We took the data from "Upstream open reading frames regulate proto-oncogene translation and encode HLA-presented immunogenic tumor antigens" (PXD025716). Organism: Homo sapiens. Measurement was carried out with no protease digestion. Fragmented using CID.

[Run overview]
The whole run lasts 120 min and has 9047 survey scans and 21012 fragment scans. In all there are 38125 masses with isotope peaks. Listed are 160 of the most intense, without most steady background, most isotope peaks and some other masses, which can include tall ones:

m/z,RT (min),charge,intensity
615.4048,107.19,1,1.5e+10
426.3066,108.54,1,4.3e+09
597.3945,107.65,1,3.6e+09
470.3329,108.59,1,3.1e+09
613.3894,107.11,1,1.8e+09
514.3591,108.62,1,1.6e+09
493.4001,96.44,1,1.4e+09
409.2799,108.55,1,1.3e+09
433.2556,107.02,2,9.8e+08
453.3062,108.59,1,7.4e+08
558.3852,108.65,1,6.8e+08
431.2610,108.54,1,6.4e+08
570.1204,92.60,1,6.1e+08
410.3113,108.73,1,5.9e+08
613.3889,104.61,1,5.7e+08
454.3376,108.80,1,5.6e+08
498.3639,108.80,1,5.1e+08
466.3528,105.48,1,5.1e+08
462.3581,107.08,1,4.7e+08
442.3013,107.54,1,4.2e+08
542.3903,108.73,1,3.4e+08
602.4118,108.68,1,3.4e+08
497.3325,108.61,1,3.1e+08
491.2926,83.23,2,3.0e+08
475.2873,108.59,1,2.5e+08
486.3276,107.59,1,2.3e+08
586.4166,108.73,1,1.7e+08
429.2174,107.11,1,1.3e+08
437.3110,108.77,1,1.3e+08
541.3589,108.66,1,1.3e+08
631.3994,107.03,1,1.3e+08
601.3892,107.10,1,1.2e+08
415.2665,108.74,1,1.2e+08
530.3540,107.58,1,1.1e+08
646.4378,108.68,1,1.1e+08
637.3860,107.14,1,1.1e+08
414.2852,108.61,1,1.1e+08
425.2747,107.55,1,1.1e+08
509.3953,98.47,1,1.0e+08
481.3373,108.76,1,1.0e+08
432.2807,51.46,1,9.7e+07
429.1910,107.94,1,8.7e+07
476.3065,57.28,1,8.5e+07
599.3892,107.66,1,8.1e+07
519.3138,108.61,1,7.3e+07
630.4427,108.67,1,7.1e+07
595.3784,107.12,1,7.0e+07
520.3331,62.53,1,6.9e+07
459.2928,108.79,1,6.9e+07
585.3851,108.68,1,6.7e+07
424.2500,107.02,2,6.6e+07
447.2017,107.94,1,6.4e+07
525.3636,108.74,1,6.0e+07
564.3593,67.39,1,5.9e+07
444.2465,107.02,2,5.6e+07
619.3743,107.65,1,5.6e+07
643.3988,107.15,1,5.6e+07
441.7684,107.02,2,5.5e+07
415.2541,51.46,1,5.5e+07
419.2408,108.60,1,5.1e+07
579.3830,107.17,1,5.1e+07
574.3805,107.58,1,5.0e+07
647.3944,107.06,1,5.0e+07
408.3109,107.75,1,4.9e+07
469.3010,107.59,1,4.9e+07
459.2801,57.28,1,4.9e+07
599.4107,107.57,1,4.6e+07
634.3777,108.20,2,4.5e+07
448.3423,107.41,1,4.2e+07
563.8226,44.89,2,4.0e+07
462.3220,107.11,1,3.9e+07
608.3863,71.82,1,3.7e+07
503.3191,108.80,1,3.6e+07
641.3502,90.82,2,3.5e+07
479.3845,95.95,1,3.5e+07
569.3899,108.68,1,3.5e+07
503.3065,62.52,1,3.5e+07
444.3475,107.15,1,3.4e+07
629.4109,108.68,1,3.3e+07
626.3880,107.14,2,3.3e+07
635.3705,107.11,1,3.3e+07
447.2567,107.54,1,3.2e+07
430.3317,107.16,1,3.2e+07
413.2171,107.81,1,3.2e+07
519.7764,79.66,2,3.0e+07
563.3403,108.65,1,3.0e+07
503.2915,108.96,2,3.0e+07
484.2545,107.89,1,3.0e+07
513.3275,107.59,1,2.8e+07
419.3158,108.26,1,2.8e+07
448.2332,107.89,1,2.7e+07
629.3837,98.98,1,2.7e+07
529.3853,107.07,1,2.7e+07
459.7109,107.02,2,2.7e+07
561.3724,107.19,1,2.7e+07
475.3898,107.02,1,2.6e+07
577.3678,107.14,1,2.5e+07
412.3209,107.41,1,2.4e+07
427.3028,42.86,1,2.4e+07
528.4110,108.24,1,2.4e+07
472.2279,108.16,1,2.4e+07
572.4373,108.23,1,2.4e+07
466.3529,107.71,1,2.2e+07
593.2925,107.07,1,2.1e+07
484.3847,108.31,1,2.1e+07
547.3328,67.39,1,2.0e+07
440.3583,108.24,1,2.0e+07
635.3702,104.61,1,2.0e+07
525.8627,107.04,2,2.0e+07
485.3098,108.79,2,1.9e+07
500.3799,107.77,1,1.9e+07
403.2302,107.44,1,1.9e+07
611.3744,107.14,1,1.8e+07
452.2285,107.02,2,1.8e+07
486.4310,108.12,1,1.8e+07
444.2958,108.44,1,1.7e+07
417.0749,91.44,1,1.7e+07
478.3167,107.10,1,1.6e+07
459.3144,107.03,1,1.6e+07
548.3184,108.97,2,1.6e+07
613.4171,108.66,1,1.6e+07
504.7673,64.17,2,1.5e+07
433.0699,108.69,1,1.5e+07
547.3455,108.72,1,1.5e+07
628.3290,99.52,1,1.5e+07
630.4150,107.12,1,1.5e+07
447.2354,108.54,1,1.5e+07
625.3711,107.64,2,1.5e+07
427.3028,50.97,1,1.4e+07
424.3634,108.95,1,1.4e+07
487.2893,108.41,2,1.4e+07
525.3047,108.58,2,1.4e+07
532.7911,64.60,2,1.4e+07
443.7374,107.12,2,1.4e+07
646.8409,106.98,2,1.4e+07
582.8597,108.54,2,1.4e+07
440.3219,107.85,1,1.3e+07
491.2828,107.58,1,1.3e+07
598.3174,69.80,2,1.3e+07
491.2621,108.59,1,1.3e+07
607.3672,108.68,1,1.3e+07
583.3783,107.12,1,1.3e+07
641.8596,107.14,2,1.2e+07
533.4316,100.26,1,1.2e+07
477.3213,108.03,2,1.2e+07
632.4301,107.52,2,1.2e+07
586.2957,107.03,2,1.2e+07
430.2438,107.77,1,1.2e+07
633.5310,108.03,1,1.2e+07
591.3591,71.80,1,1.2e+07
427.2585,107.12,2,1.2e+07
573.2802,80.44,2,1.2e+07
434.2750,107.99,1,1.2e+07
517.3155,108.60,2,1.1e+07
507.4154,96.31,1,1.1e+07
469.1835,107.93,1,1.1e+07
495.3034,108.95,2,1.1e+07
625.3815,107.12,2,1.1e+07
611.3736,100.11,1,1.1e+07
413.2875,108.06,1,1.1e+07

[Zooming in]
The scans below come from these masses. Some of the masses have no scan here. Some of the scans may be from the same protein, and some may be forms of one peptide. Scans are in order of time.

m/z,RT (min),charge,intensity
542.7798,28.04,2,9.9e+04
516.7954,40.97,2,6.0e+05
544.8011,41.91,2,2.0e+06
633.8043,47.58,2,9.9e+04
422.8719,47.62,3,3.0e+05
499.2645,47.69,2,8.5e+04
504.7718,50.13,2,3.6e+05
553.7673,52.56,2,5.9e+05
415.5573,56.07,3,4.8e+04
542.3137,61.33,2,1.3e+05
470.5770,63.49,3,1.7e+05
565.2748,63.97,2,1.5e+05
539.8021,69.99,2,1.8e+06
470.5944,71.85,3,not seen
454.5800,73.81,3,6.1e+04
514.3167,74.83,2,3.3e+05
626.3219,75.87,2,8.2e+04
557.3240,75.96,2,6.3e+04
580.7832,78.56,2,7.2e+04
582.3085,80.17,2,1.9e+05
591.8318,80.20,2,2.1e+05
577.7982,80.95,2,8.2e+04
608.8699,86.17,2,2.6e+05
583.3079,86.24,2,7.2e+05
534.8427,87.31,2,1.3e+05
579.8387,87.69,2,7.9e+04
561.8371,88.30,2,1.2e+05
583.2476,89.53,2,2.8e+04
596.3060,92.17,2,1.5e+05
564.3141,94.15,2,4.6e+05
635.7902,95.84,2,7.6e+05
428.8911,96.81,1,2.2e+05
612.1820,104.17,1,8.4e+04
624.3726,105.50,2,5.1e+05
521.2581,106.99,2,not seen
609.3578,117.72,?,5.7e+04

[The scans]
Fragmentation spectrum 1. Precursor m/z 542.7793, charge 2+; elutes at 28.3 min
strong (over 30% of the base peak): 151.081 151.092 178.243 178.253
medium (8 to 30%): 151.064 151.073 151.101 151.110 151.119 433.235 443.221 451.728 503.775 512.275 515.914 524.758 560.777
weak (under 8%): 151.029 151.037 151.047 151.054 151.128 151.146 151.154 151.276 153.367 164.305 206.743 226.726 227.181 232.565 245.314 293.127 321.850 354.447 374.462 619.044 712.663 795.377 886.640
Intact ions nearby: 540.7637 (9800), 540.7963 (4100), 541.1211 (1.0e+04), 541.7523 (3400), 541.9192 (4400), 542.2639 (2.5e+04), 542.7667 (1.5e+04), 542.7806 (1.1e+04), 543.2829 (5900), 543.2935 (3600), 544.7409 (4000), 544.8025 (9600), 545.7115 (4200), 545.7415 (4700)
Marked peaks: none made
Candidates, best first: none found

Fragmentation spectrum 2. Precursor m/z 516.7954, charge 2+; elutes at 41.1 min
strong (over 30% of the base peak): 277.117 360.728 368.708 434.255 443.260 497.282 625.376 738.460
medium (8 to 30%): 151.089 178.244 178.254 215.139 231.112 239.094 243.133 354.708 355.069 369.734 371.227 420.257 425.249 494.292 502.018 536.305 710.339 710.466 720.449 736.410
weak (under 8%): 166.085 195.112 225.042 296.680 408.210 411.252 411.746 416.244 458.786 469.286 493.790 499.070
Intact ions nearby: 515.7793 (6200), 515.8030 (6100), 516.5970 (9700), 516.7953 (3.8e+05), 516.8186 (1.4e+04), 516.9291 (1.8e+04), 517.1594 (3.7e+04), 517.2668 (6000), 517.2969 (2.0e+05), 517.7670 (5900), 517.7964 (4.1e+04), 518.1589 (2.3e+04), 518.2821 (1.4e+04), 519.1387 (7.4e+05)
Marked peaks:
* 166.085 = y1
* 408.210 = y3
* 536.305 = y4
* 497.282 = b5
* 625.376 = b6
* 738.460 = b7
* 369.734 = b7^2
* 434.255 = b8^2
* 277.117 = y2-H2O
* 720.449 = b7-H2O
* 360.728 = b7-H2O^2
* 425.249 = b8-H2O^2
* 469.286 = a5
* 710.466 = a7
* 215.139 = int. LE-CO
* 243.133 = int. LE
* 371.227 = int. KLE
Candidates, best first:
1. RSGPVKLEF - confident
Protein: Transforming acidic coiled-coil-containing protein 3 (TACC3, Q9Y6A5)

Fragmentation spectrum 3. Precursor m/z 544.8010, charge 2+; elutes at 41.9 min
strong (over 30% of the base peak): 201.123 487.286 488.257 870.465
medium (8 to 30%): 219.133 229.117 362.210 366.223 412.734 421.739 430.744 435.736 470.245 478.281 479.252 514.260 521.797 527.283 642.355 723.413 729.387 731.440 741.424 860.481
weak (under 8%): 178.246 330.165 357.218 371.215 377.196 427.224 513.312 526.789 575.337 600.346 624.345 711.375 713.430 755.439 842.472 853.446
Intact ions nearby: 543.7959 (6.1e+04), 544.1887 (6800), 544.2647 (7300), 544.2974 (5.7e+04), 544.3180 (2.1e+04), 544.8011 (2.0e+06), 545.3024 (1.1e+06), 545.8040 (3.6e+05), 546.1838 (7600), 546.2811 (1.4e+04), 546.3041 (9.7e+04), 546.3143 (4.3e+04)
Marked peaks:
* 219.133 = y2
* 575.337 = y5
* 731.440 = y6
* 366.223 = y6^2
* 860.481 = y7
* 430.744 = y7^2
* 487.286 = y8^2
* 229.117 = b2
* 514.260 = b4
* 642.355 = b5
* 741.424 = b6
* 371.215 = b6^2
* 870.465 = b7
* 435.736 = b7^2
* 479.252 = b8^2
* 713.430 = y6-H2O
* 357.218 = y6-H2O^2
* 842.472 = y7-H2O
* 421.739 = y7-H2O^2
* 478.281 = y8-H2O^2
* 624.345 = b5-H2O
* 723.413 = b6-H2O
* 362.210 = b6-H2O^2
* 853.446 = b7-NH3
* 427.224 = b7-NH3^2
* 470.245 = b8-H2O^2
* 201.123 = a2
* 330.165 = a3
* 513.312 = int. ERKV
Candidates, best first:
1. DLERKVESL - confident
Protein: Vimentin (VIM, P08670)

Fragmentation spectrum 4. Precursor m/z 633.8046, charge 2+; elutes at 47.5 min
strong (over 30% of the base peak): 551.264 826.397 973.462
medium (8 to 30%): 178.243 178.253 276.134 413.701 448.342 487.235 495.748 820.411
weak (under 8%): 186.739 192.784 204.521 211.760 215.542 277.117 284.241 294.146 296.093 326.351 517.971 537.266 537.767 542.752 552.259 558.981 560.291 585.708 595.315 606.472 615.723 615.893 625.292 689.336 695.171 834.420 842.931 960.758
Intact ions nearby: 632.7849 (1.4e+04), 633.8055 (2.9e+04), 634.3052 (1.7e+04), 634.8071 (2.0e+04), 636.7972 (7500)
Marked peaks:
* 294.146 = y2
* 560.291 = b4
* 689.336 = b5
* 826.397 = b6
* 413.701 = b6^2
* 973.462 = b7
* 487.235 = b7^2
* 551.264 = b8^2
* 276.134 = y2-H2O
* 277.117 = y2-NH3
* 542.752 = b8-NH3^2
* 625.292 = p-NH3^2
Candidates, best first:
1. RQFQEHFQF - confident
Protein: Zinc finger CCCH domain-containing protein 7B (ZC3H7B, Q9UGR2)

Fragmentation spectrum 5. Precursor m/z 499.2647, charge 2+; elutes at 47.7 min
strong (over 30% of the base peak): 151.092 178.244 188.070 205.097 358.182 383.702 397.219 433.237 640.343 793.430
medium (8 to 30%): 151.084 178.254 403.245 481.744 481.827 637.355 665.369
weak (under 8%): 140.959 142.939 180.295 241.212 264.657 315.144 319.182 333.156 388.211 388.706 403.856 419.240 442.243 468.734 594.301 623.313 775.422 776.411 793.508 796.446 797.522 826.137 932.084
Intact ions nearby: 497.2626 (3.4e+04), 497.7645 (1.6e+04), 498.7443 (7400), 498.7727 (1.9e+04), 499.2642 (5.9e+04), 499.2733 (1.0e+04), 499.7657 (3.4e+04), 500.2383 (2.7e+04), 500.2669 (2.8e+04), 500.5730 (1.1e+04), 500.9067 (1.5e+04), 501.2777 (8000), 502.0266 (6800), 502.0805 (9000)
Marked peaks:
* 205.097 = y1
* 333.156 = y2
* 640.343 = y5
* 796.446 = y6
* 442.243 = y7^2
* 358.182 = b3
* 665.369 = b6
* 793.430 = b7
* 397.219 = b7^2
* 315.144 = y2-H2O
* 623.313 = y5-NH3
* 433.237 = y7-H2O^2
* 775.422 = b7-H2O
* 776.411 = b7-NH3
* 388.211 = b7-H2O^2
* 388.706 = b7-NH3^2
Candidates, best first:
1. NSRPPLQW - probable
Protein: ADP-ribosylhydrolase ARH1 (ADPRH, P54922)

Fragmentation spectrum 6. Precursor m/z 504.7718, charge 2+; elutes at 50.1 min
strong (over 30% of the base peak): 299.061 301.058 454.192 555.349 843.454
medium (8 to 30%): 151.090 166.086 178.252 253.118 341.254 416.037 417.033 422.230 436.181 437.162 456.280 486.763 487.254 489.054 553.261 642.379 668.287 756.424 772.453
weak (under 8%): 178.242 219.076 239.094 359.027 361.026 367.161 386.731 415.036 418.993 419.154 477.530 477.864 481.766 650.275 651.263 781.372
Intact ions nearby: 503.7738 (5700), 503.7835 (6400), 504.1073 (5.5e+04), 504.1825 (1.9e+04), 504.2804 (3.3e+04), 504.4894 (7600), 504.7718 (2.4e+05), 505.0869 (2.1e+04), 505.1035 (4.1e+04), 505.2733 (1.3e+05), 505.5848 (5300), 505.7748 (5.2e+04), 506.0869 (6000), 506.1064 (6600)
Marked peaks:
* 166.086 = y1
* 253.118 = y2
* 367.161 = y3
* 454.192 = y4
* 553.261 = y5
* 668.287 = y6
* 781.372 = y7
* 341.254 = b3
* 456.280 = b4
* 555.349 = b5
* 642.379 = b6
* 756.424 = b7
* 843.454 = b8
* 422.230 = b8^2
* 436.181 = y4-H2O
* 437.162 = y4-NH3
* 650.275 = y6-H2O
* 651.263 = y6-NH3
Candidates, best first:
1. KVLDVSNSF - confident
Protein: 26S proteasome non-ATPase regulatory subunit 7 (PSMD7, P51665)

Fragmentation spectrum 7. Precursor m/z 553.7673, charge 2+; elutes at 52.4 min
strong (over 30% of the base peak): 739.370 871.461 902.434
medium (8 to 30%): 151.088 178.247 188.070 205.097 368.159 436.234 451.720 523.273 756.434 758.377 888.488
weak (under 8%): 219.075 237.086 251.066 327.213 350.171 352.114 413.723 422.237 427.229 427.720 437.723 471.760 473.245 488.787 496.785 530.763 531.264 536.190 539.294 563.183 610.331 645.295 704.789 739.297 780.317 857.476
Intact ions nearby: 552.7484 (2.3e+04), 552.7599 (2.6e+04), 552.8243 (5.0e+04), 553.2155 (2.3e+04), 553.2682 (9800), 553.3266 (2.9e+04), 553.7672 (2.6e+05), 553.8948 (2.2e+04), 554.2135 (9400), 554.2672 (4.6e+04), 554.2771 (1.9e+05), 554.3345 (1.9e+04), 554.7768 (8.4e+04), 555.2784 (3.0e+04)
Marked peaks:
* 205.097 = y1
* 368.159 = y2
* 780.317 = y6
* 327.213 = b3
* 539.294 = b5
* 610.331 = b6
* 739.370 = b7
* 902.434 = b8
* 451.720 = b8^2
Candidates, best first:
1. LGRPDAEYW - confident
Protein: HLA class II histocompatibility antigen, DR beta 5 chain (HLA-DRB5, Q30154) (or a close relative)

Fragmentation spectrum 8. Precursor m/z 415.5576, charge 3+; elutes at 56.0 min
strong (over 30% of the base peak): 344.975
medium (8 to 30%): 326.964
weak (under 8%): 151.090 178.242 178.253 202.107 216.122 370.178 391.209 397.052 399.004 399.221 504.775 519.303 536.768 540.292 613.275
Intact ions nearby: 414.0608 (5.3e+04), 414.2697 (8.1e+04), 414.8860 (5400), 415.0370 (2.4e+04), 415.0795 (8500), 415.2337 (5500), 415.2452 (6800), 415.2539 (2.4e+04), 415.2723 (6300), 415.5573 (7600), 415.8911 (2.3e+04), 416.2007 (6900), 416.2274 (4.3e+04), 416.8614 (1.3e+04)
Marked peaks:
* 613.275 = y4
* 391.209 = b3
* 519.303 = b4
* 540.292 = b8^2
Candidates, best first:
1. RSFKLFYHF - probable
Protein: Zinc finger protein 131 (ZNF131, P52739)

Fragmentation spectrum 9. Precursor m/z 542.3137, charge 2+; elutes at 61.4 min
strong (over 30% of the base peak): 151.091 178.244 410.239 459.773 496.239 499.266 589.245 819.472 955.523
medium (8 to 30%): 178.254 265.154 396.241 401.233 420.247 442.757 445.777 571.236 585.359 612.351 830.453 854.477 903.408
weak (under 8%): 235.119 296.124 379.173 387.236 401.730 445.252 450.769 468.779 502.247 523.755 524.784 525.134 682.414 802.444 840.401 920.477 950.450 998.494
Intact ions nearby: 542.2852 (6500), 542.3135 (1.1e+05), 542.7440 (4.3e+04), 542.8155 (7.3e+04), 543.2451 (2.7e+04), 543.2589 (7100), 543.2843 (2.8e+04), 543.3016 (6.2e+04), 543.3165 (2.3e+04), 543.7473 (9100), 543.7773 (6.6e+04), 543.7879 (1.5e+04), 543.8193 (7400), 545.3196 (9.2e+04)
Marked peaks:
* 265.154 = y2
* 499.266 = y4
* 612.351 = y5
* 854.477 = y7
* 955.523 = y8
* 585.359 = b5
* 682.414 = b6
* 819.472 = b7
* 410.239 = b7^2
* 459.773 = b8^2
* 802.444 = b7-NH3
* 401.233 = b7-H2O^2
* 401.730 = b7-NH3^2
* 450.769 = b8-H2O^2
* 235.119 = int. PH
Candidates, best first:
1. KTLELPHVF - confident
Protein: Origin recognition complex subunit 5 (ORC5, O43913)

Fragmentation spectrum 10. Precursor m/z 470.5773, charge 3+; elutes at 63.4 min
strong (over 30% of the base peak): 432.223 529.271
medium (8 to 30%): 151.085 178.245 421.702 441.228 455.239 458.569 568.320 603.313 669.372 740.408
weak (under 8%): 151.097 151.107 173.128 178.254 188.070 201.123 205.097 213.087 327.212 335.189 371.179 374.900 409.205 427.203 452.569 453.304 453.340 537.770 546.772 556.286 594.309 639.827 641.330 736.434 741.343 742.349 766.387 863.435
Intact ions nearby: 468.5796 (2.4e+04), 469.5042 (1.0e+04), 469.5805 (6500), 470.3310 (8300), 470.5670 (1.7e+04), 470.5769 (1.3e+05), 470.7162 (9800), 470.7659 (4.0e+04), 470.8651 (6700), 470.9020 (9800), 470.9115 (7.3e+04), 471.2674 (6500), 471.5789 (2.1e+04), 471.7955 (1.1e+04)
Marked peaks:
* 205.097 = y1
* 455.239 = y3
* 568.320 = y4
* 669.372 = y5
* 335.189 = y5^2
* 441.228 = y7^2
* 327.212 = b3
* 529.271 = b5
* 741.343 = b7
* 371.179 = b7^2
* 421.702 = b8^2
* 546.772 = b10^2
* 603.313 = b11^2
* 766.387 = y6-H2O
* 863.435 = y7-H2O
* 432.223 = y7-H2O^2
* 537.770 = b10-H2O^2
* 594.309 = b11-H2O^2
* 173.128 = int. IS-CO
* 201.123 = int. IS
* 213.087 = int. DP
Candidates, best first:
1. RGISDPDTLHIW - confident
Protein: Plexin-D1 (PLXND1, Q9Y4D7)

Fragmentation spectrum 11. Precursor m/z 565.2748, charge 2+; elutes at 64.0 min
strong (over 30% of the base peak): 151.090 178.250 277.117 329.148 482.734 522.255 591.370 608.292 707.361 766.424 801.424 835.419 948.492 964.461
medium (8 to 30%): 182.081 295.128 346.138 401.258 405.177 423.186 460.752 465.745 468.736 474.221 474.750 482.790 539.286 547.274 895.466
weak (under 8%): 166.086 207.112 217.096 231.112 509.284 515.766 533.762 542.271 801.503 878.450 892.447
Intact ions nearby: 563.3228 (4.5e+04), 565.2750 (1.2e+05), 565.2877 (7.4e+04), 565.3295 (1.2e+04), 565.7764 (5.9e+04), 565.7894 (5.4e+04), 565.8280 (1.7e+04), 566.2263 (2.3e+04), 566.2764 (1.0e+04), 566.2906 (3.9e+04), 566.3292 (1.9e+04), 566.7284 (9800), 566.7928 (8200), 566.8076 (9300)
Marked peaks:
* 166.086 = y1
* 295.128 = y2
* 423.186 = y3
* 522.255 = y4
* 608.292 = b5
* 707.361 = b6
* 835.419 = b7
* 964.461 = b8
* 482.734 = b8^2
* 277.117 = y2-H2O
* 405.177 = y3-H2O
* 474.221 = b8-NH3^2
Candidates, best first:
1. NHIGWVQEF - confident
Protein: Formin-like protein 1 (FMNL1, O95466)
Likely interfering peptide: FSEPRAIFY [z=2] - y1 182.081, y2 329.148, y6 766.424, b7 801.424, y7 895.466, b8 948.492

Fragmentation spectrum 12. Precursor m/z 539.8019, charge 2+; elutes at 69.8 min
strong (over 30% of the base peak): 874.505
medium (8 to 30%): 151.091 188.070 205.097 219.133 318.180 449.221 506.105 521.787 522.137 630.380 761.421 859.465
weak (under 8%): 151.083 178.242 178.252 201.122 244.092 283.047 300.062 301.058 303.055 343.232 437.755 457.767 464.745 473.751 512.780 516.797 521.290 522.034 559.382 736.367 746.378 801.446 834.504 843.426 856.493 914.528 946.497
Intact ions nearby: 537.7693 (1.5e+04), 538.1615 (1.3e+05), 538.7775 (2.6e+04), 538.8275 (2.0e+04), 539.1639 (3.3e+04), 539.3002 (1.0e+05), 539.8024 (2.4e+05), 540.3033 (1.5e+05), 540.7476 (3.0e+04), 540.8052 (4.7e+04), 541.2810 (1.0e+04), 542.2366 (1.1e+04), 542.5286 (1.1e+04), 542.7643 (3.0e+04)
Marked peaks:
* 205.097 = y1
* 318.180 = y2
* 449.221 = y3
* 736.367 = y6
* 343.232 = b3
* 630.380 = b6
* 761.421 = b7
* 874.505 = b8
* 437.755 = b8^2
* 856.493 = b8-H2O
* 201.122 = int. TV
Candidates, best first:
1. KLTSTVMLW - confident
Protein: F-actin-capping protein subunit beta (CAPZB, P47756)

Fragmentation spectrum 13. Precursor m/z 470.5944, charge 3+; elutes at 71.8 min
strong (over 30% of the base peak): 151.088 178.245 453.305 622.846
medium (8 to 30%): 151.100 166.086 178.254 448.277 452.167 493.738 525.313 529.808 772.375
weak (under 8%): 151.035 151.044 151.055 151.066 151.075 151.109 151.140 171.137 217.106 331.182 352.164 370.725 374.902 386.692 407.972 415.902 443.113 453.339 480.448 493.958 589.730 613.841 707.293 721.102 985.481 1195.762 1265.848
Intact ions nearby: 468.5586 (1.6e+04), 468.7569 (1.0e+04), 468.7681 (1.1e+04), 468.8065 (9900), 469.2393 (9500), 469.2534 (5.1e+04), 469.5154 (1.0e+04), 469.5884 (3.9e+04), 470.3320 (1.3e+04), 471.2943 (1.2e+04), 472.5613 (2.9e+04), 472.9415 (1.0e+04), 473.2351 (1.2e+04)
Marked peaks:
* 166.086 = y1
* 352.164 = y2
* 772.375 = y5
* 386.692 = y5^2
* 525.313 = b5
* 448.277 = b8^2
* 529.808 = b9^2
* 622.846 = b10^2
* 613.841 = b10-H2O^2
Candidates, best first:
1. RSIPAITRYWF - confident
Protein: Derlin-1 (DERL1, Q9BUN8)

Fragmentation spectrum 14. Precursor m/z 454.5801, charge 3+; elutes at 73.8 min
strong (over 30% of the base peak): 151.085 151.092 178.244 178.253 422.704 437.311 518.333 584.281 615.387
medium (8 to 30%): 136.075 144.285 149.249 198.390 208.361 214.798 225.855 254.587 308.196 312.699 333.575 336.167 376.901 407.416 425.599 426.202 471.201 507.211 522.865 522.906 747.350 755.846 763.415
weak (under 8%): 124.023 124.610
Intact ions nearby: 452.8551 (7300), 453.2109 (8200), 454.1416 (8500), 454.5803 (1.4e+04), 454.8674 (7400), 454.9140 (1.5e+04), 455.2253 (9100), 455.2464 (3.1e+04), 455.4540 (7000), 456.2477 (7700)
Marked peaks:
* 471.201 = y3
* 584.281 = y4
* 747.350 = y5
* 422.704 = y6^2
* 518.333 = b4
* 615.387 = b5
* 308.196 = b5^2
* 136.075 = Y immonium
Candidates, best first:
1. KIYLPYLHEW - probable
Protein: Tumor susceptibility gene 101 protein (TSG101, Q99816)

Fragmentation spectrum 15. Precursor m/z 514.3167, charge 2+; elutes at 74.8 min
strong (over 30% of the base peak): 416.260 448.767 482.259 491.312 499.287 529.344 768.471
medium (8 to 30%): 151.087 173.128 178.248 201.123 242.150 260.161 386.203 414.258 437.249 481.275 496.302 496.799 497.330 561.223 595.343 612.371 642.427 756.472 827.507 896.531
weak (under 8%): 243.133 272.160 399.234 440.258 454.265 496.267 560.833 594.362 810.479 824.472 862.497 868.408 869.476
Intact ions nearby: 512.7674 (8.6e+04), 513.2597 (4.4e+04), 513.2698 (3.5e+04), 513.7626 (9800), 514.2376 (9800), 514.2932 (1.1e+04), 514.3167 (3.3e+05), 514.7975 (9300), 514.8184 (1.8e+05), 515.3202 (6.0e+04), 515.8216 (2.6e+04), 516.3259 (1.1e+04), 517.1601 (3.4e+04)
Marked peaks:
* 260.161 = y2
* 416.260 = y3
* 529.344 = y4
* 642.427 = y5
* 756.472 = y6
* 827.507 = y7
* 414.258 = y7^2
* 201.123 = b2
* 272.160 = b3
* 386.203 = b4
* 499.287 = b5
* 612.371 = b6
* 768.471 = b7
* 896.531 = b8
* 448.767 = b8^2
* 242.150 = y2-H2O
* 243.133 = y2-NH3
* 399.234 = y3-NH3
* 810.479 = y7-NH3
* 481.275 = b5-H2O
* 482.259 = b5-NH3
* 594.362 = b6-H2O
* 595.343 = b6-NH3
* 440.258 = b8-NH3^2
* 173.128 = a2
Candidates, best first:
1. SLANIIRQL - confident
Protein: Actin-binding protein WASF1 (WASF1, Q92558)

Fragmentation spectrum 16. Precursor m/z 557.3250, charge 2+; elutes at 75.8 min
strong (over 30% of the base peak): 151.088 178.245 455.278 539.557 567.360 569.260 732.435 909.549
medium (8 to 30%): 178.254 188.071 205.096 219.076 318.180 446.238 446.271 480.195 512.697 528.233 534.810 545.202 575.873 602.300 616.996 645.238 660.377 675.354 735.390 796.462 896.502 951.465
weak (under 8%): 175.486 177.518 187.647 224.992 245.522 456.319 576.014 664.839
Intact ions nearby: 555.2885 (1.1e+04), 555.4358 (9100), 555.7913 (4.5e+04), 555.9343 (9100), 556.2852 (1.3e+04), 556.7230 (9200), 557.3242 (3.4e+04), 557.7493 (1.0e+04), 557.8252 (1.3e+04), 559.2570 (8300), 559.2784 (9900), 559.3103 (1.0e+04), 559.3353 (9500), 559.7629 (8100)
Marked peaks:
* 205.096 = y1
* 318.180 = y2
* 446.238 = y3
* 567.360 = b5
* 796.462 = b7
* 909.549 = b8
* 455.278 = b8^2
* 446.271 = b8-H2O^2
Candidates, best first:
1. RSPLLTQLW - confident
Protein: B box and SPRY domain-containing protein (BSPRY, Q5W0U4)

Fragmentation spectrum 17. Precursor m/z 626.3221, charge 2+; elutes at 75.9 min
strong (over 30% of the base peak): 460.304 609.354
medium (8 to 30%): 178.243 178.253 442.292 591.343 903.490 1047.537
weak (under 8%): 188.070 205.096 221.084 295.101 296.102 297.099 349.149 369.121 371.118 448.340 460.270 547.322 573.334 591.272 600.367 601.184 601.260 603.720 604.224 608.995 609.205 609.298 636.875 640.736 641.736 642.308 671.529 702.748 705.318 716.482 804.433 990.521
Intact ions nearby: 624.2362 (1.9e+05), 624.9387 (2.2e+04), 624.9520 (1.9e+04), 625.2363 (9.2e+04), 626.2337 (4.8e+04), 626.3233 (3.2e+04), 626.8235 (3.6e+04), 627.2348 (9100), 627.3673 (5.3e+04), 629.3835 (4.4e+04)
Marked peaks:
* 205.096 = y1
* 349.149 = y3
* 591.272 = y5
* 705.318 = y6
* 547.322 = b5
* 903.490 = b8
* 990.521 = b9
* 1047.537 = b10
Candidates, best first:
1. KTLGFNLESGW - probable
Protein: Helicase-like transcription factor (HLTF, Q14527)

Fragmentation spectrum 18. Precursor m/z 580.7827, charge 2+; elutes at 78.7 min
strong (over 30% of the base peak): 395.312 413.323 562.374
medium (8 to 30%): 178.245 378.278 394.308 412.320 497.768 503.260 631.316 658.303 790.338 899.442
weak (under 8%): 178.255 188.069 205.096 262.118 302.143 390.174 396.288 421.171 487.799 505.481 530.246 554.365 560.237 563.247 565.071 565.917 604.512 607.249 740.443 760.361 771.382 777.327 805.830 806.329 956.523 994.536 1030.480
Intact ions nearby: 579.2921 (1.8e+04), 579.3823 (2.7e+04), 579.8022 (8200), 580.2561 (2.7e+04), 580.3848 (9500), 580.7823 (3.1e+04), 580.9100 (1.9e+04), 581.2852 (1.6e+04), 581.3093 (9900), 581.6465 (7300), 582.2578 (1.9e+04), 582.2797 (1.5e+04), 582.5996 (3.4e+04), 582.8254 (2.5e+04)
Marked peaks:
* 205.096 = y1
* 262.118 = y2
* 390.174 = y3
* 503.260 = y4
* 631.316 = y5
* 760.361 = y6
* 530.246 = b5
* 658.303 = b6
* 771.382 = b7
* 899.442 = b8
Candidates, best first:
1. ASLEEQLQGW - confident
Protein: ADP-ribosylation factor-like protein 6-interacting protein 1 (ARL6IP1, Q15041)
Likely interfering peptide: GAAKLLWSEW [z=2] - y3 421.171, b6 554.365, y4 607.249, b7 740.443, b9 956.523

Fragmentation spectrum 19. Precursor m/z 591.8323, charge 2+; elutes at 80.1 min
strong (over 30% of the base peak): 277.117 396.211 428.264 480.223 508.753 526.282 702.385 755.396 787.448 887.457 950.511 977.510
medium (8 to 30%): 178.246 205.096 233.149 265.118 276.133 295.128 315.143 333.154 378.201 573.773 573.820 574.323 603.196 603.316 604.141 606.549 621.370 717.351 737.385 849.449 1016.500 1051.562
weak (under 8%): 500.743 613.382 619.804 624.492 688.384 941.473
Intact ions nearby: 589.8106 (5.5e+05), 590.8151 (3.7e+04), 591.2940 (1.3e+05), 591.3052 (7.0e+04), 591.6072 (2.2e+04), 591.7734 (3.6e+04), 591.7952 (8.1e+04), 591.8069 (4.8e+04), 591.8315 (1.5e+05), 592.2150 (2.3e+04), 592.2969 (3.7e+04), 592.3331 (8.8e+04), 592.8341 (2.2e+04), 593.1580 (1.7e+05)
Marked peaks:
* 233.149 = y2
* 396.211 = y3
* 755.396 = y6
* 941.473 = y7
* 428.264 = b3
* 688.384 = b5
* 787.448 = b6
* 950.511 = b7
* 1051.562 = b8
* 526.282 = b8^2
* 378.201 = y3-H2O
* 737.385 = y6-H2O
* 265.118 = int. YT
Candidates, best first:
1. KIWPYVYTL - confident
Protein: Adenylate kinase 4, mitochondrial (AK4, P27144)

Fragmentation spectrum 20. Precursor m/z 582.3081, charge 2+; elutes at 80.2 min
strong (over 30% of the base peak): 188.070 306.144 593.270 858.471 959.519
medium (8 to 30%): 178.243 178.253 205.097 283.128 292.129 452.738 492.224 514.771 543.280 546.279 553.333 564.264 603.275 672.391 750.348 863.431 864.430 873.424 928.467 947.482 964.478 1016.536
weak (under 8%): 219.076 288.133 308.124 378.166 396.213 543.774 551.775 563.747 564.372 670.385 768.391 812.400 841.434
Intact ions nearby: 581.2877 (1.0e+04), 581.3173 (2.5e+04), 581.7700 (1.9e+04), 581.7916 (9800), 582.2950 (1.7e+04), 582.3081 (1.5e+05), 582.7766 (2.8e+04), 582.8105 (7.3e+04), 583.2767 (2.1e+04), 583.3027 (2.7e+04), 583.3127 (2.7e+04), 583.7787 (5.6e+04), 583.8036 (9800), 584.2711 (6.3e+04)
Marked peaks:
* 205.097 = y1
* 306.144 = y2
* 492.224 = y3
* 593.270 = y4
* 672.391 = b6
* 858.471 = b7
* 959.519 = b8
* 288.133 = y2-H2O
* 553.333 = b5-H2O
Candidates, best first:
1. KLDTITWTW - confident
Protein: Lysophosphatidylcholine acyltransferase 1 (LPCAT1, Q8NF37)

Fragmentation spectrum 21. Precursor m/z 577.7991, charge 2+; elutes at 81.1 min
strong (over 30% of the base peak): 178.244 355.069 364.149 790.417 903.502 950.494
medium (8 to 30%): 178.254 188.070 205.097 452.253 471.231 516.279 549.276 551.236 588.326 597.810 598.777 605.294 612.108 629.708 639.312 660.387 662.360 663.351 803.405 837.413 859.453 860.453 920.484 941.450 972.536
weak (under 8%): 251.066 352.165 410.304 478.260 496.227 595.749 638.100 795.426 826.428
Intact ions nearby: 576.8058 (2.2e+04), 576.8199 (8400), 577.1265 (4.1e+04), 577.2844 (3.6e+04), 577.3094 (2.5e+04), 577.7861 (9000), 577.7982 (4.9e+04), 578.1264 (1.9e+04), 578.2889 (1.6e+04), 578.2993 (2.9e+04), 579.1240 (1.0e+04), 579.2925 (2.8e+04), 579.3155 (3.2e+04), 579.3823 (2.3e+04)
Marked peaks:
* 205.097 = y1
* 516.279 = y4
* 663.351 = y5
* 920.484 = y7
* 364.149 = b3
* 639.312 = b5
* 837.413 = b7
* 950.494 = b8
Candidates, best first:
1. FSEKFPTLW - confident
Protein: Heterogeneous nuclear ribonucleoprotein U-like protein 2 (HNRNPUL2, Q1KMD3)

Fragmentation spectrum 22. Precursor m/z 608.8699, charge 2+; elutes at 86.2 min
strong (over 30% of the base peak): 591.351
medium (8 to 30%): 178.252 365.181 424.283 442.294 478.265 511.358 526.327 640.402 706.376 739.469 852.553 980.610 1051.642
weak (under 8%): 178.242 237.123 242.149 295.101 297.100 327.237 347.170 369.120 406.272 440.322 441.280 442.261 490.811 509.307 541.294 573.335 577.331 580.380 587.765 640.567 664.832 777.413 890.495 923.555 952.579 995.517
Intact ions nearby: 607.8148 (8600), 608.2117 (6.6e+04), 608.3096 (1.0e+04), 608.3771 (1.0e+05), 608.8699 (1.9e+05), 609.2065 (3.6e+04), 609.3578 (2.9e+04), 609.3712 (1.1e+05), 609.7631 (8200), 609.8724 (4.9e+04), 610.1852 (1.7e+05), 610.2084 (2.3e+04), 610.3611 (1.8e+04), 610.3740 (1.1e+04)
Marked peaks:
* 237.123 = y2
* 365.181 = y3
* 478.265 = y4
* 577.331 = y5
* 706.376 = y6
* 777.413 = y7
* 890.495 = y8
* 327.237 = b3
* 440.322 = b4
* 511.358 = b5
* 640.402 = b6
* 739.469 = b7
* 852.553 = b8
* 980.610 = b9
* 490.811 = b9^2
* 1051.642 = b10
* 526.327 = b10^2
* 347.170 = y3-H2O
* 242.149 = int. IQ
Candidates, best first:
1. KVVLAEVIQAF - confident
Protein: Protein C10 (C12orf57, Q99622)

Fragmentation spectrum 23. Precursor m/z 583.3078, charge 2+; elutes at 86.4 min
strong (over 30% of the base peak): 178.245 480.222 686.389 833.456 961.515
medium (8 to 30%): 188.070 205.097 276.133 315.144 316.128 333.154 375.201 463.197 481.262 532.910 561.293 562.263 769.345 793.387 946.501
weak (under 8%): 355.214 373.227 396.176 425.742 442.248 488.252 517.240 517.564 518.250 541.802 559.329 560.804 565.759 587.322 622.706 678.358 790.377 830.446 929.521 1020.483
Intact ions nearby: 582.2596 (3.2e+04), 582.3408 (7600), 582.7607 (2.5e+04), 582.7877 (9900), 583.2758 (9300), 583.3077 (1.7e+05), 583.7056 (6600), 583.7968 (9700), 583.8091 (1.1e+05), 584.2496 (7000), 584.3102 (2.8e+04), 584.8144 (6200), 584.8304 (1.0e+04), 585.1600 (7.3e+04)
Marked peaks:
* 205.097 = y1
* 333.154 = y2
* 480.222 = y3
* 678.358 = y5
* 793.387 = y6
* 373.227 = b3
* 488.252 = b4
* 587.322 = b5
* 686.389 = b6
* 833.456 = b7
* 961.515 = b8
* 481.262 = b8^2
* 315.144 = y2-H2O
* 316.128 = y2-NH3
* 463.197 = y3-NH3
* 562.263 = y4-NH3
* 1020.483 = y8-NH3
* 355.214 = b3-H2O
* 559.329 = a5
* 276.133 = int. FQ
* 375.201 = int. VFQ
Candidates, best first:
1. KIMDVVFQW - confident
Protein: Intraflagellar transport protein 52 homolog (IFT52, Q9Y366)

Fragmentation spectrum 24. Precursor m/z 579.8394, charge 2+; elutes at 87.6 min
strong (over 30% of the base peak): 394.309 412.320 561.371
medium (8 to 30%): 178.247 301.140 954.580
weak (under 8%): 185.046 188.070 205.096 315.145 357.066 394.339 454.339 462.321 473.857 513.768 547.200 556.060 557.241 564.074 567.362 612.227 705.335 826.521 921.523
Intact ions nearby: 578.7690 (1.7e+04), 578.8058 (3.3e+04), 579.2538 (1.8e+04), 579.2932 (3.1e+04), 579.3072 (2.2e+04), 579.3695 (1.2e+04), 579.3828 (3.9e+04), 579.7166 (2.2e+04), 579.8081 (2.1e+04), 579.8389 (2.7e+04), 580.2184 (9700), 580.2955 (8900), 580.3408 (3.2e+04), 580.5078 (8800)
Marked peaks:
* 205.096 = y1
* 705.335 = y5
* 454.339 = b4
* 826.521 = b7
* 954.580 = b8
* 315.145 = y2-H2O
Candidates, best first:
1. KVLLQMLQW - probable
Protein: Integrator complex subunit 1 (INTS1, Q8N201)

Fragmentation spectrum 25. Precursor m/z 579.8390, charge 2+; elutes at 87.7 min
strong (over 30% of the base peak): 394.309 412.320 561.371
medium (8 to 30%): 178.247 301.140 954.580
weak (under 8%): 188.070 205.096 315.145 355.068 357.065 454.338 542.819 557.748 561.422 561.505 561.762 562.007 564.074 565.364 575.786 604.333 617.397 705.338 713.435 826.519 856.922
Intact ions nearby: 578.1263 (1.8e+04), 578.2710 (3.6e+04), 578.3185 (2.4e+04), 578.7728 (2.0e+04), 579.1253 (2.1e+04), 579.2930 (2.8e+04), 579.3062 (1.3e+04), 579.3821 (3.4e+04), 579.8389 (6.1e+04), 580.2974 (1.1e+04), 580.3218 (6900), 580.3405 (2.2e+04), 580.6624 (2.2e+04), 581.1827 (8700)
Same precursor as scan 24 and at about the same time. Recurring here: scan 24's b4, b7, b8, y1 and y5.
Marked peaks:
* 205.096 = y1
* 705.338 = y5
* 454.338 = b4
* 713.435 = b6
* 826.519 = b7
* 954.580 = b8
* 315.145 = y2-H2O
* 565.364 = b5-NH3
Candidates, best first:
1. KVLLQMLQW - probable
Protein: Integrator complex subunit 1 (INTS1, Q8N201)

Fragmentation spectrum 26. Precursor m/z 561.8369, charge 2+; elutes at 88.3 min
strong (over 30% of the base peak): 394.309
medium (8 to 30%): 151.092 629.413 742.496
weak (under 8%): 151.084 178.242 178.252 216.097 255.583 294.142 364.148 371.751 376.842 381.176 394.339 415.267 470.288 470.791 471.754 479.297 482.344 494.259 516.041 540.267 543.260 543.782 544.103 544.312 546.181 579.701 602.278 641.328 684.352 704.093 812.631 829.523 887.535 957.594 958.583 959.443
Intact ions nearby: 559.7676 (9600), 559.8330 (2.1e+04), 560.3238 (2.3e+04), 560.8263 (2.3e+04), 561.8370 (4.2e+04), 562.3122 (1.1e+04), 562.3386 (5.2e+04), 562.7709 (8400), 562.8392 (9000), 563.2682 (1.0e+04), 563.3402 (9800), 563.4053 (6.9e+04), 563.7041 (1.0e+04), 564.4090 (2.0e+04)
Marked peaks:
* 294.142 = y2
* 381.176 = y3
* 494.259 = y4
* 641.328 = y5
* 482.344 = b4
* 629.413 = b5
* 742.496 = b6
* 371.751 = b6^2
* 829.523 = b7
* 415.267 = b7^2
* 957.594 = b8
* 479.297 = b8^2
* 364.148 = y3-NH3
* 470.288 = b8-H2O^2
Candidates, best first:
1. RVLLFLSQF - confident
Protein: TM2 domain-containing protein 3 (TM2D3, Q9BRN9)

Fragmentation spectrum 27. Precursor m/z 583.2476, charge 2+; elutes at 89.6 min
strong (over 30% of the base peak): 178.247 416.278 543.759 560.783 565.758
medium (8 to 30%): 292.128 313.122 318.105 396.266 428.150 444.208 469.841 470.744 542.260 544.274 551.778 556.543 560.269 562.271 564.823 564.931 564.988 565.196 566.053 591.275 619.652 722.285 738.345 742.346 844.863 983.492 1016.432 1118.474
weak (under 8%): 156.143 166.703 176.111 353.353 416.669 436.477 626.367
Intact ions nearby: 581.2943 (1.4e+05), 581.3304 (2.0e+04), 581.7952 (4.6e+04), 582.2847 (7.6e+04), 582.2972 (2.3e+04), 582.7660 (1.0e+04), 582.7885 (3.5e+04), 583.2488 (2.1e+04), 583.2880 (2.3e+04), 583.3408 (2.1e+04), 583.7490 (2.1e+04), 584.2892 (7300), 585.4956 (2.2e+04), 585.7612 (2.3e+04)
Marked peaks:
* 313.122 = y2
* 428.150 = y3
* 722.285 = y5
* 444.208 = b5
* 591.275 = b6
* 738.345 = b7
* 1016.432 = b9
Candidates, best first:
1. VTDGAFFDYM - confident
Protein: F-box only protein 4 (FBXO4, Q9UKT5)

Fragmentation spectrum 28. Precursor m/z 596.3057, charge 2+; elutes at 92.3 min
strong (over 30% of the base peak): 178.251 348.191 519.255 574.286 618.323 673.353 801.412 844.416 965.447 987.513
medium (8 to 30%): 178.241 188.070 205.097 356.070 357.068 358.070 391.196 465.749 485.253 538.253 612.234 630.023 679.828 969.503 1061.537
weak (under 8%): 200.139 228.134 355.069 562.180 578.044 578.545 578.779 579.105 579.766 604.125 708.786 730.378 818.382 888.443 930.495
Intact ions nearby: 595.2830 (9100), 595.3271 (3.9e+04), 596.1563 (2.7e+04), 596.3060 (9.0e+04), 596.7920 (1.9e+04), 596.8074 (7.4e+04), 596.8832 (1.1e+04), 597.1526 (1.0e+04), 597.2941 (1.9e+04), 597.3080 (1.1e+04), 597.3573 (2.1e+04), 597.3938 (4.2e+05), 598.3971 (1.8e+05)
Marked peaks:
* 205.097 = y1
* 391.196 = y3
* 519.255 = y5
* 618.323 = y6
* 844.416 = y8
* 348.191 = b3
* 574.286 = b5
* 673.353 = b6
* 730.378 = b7
* 801.412 = b8
* 888.443 = b9
* 987.513 = b10
* 969.503 = b10-H2O
* 228.134 = int. VGA
Candidates, best first:
1. TVFPEVGASVW - confident
Protein: Prolyl 4-hydroxylase subunit alpha-1 (P4HA1, P13674)

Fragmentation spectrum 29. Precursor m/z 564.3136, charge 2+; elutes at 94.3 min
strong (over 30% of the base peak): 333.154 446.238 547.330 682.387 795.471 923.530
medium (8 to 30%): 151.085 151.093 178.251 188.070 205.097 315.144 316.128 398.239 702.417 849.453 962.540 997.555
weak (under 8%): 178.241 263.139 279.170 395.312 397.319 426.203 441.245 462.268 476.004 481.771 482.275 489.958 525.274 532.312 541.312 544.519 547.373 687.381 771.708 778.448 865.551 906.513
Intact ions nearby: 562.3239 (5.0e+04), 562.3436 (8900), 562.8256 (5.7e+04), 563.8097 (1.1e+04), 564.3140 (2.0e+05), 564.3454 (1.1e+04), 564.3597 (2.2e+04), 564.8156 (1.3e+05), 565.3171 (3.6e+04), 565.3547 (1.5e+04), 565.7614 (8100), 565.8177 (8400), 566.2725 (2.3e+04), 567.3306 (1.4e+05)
Marked peaks:
* 205.097 = y1
* 333.154 = y2
* 446.238 = y3
* 687.381 = y5
* 441.245 = b4
* 682.387 = b6
* 795.471 = b7
* 923.530 = b8
* 315.144 = y2-H2O
* 316.128 = y2-NH3
* 541.312 = y4-H2O
* 778.448 = b7-NH3
Candidates, best first:
1. QALQQLLQW - confident
Protein: Mediator of RNA polymerase II transcription subunit 16 (MED16, Q9Y2X0)

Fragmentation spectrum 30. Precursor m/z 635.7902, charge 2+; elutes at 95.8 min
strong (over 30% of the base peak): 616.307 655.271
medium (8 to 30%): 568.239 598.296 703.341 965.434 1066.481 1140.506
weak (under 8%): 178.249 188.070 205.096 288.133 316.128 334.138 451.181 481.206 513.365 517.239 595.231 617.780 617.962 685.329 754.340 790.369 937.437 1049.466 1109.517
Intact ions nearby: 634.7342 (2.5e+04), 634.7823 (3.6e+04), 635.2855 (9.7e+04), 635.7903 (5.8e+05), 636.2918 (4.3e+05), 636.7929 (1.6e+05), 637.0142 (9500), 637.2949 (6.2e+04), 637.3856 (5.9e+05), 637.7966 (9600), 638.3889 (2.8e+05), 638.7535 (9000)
Marked peaks:
* 205.096 = y1
* 334.138 = y2
* 481.206 = y3
* 568.239 = y4
* 655.271 = y5
* 754.340 = y6
* 965.434 = y8
* 517.239 = b5
* 616.307 = b6
* 703.341 = b7
* 790.369 = b8
* 937.437 = b9
* 1066.481 = b10
* 316.128 = y2-H2O
* 288.133 = b3-H2O
* 598.296 = b6-H2O
* 685.329 = b7-H2O
* 451.181 = int. SSFE
Candidates, best first:
1. ASFPNVSSFEW - confident
Protein: Prolyl endopeptidase-like (PREPL, Q4J6C6)

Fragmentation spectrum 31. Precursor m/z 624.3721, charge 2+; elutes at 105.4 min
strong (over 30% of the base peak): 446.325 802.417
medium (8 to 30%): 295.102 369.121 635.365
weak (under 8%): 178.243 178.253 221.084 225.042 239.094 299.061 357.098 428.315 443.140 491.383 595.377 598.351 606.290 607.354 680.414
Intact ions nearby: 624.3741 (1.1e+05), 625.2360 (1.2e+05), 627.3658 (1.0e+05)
Marked peaks: none made
Candidates, best first: unidentified

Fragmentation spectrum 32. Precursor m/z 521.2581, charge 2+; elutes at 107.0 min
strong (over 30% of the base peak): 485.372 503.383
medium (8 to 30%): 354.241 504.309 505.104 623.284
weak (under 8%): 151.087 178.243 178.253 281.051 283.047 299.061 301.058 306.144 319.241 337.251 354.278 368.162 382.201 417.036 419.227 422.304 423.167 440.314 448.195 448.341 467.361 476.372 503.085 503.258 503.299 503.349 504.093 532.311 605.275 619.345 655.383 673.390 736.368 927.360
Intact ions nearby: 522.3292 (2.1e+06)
Marked peaks:
* 306.144 = y2
* 419.227 = y3
* 532.311 = y4
* 619.345 = y5
* 423.167 = b4
* 623.284 = b6
* 736.368 = b7
* 605.275 = b6-H2O
Candidates, best first:
1. GSMFSLITW - probable
Protein: Tyrosyl-DNA phosphodiesterase 2 (TDP2, O95551)

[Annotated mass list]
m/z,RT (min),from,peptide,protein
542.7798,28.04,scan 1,no label,-
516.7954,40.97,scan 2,RSGPVKLEF,TACC3
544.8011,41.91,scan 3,DLERKVESL,VIM
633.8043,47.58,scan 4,RQFQEHFQF,ZC3H7B
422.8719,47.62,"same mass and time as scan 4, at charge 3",RQFQEHFQF,ZC3H7B
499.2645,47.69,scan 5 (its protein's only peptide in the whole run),NSRPPLQW,ADPRH (rests on one peptide)
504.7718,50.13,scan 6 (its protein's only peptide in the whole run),KVLDVSNSF,PSMD7 (rests on one peptide)
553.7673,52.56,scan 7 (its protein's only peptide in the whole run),LGRPDAEYW,HLA-DRB5 (or a close relative) (rests on one peptide)
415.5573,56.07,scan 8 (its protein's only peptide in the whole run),RSFKLFYHF,ZNF131 (rests on one peptide)
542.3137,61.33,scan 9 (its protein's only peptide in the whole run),KTLELPHVF,ORC5 (rests on one peptide)
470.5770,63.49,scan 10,RGISDPDTLHIW,PLXND1
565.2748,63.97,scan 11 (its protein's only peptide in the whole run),NHIGWVQEF,FMNL1 (rests on one peptide)
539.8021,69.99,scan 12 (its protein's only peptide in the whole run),KLTSTVMLW,CAPZB (rests on one peptide)
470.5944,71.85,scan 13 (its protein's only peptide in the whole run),RSIPAITRYWF,DERL1 (rests on one peptide)
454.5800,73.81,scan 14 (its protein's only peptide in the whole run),KIYLPYLHEW,TSG101 (rests on one peptide)
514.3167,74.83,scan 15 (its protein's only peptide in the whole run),SLANIIRQL,WASF1 (rests on one peptide)
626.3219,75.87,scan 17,KTLGFNLESGW,HLTF
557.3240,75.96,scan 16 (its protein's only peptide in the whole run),RSPLLTQLW,BSPRY (rests on one peptide)
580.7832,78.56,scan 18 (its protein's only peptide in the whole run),ASLEEQLQGW,ARL6IP1 (rests on one peptide)
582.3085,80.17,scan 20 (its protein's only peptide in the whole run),KLDTITWTW,LPCAT1 (rests on one peptide)
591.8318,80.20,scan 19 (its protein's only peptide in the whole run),KIWPYVYTL,AK4 (rests on one peptide)
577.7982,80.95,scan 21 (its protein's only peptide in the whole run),FSEKFPTLW,HNRNPUL2 (rests on one peptide)
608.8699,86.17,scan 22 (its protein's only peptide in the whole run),KVVLAEVIQAF,C12orf57 (rests on one peptide)
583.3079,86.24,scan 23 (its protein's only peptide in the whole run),KIMDVVFQW,IFT52 (rests on one peptide)
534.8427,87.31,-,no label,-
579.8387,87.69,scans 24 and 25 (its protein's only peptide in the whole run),KVLLQMLQW,INTS1 (rests on one peptide)
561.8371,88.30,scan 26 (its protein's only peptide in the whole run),RVLLFLSQF,TM2D3 (rests on one peptide)
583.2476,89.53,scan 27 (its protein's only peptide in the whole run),VTDGAFFDYM,FBXO4 (rests on one peptide)
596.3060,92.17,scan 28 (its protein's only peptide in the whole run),TVFPEVGASVW,P4HA1 (rests on one peptide)
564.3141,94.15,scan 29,QALQQLLQW,MED16
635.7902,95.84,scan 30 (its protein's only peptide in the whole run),ASFPNVSSFEW,PREPL (rests on one peptide)
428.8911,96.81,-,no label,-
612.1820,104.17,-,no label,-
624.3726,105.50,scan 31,no label,-
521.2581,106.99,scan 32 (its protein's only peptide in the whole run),GSMFSLITW,TDP2 (rests on one peptide)
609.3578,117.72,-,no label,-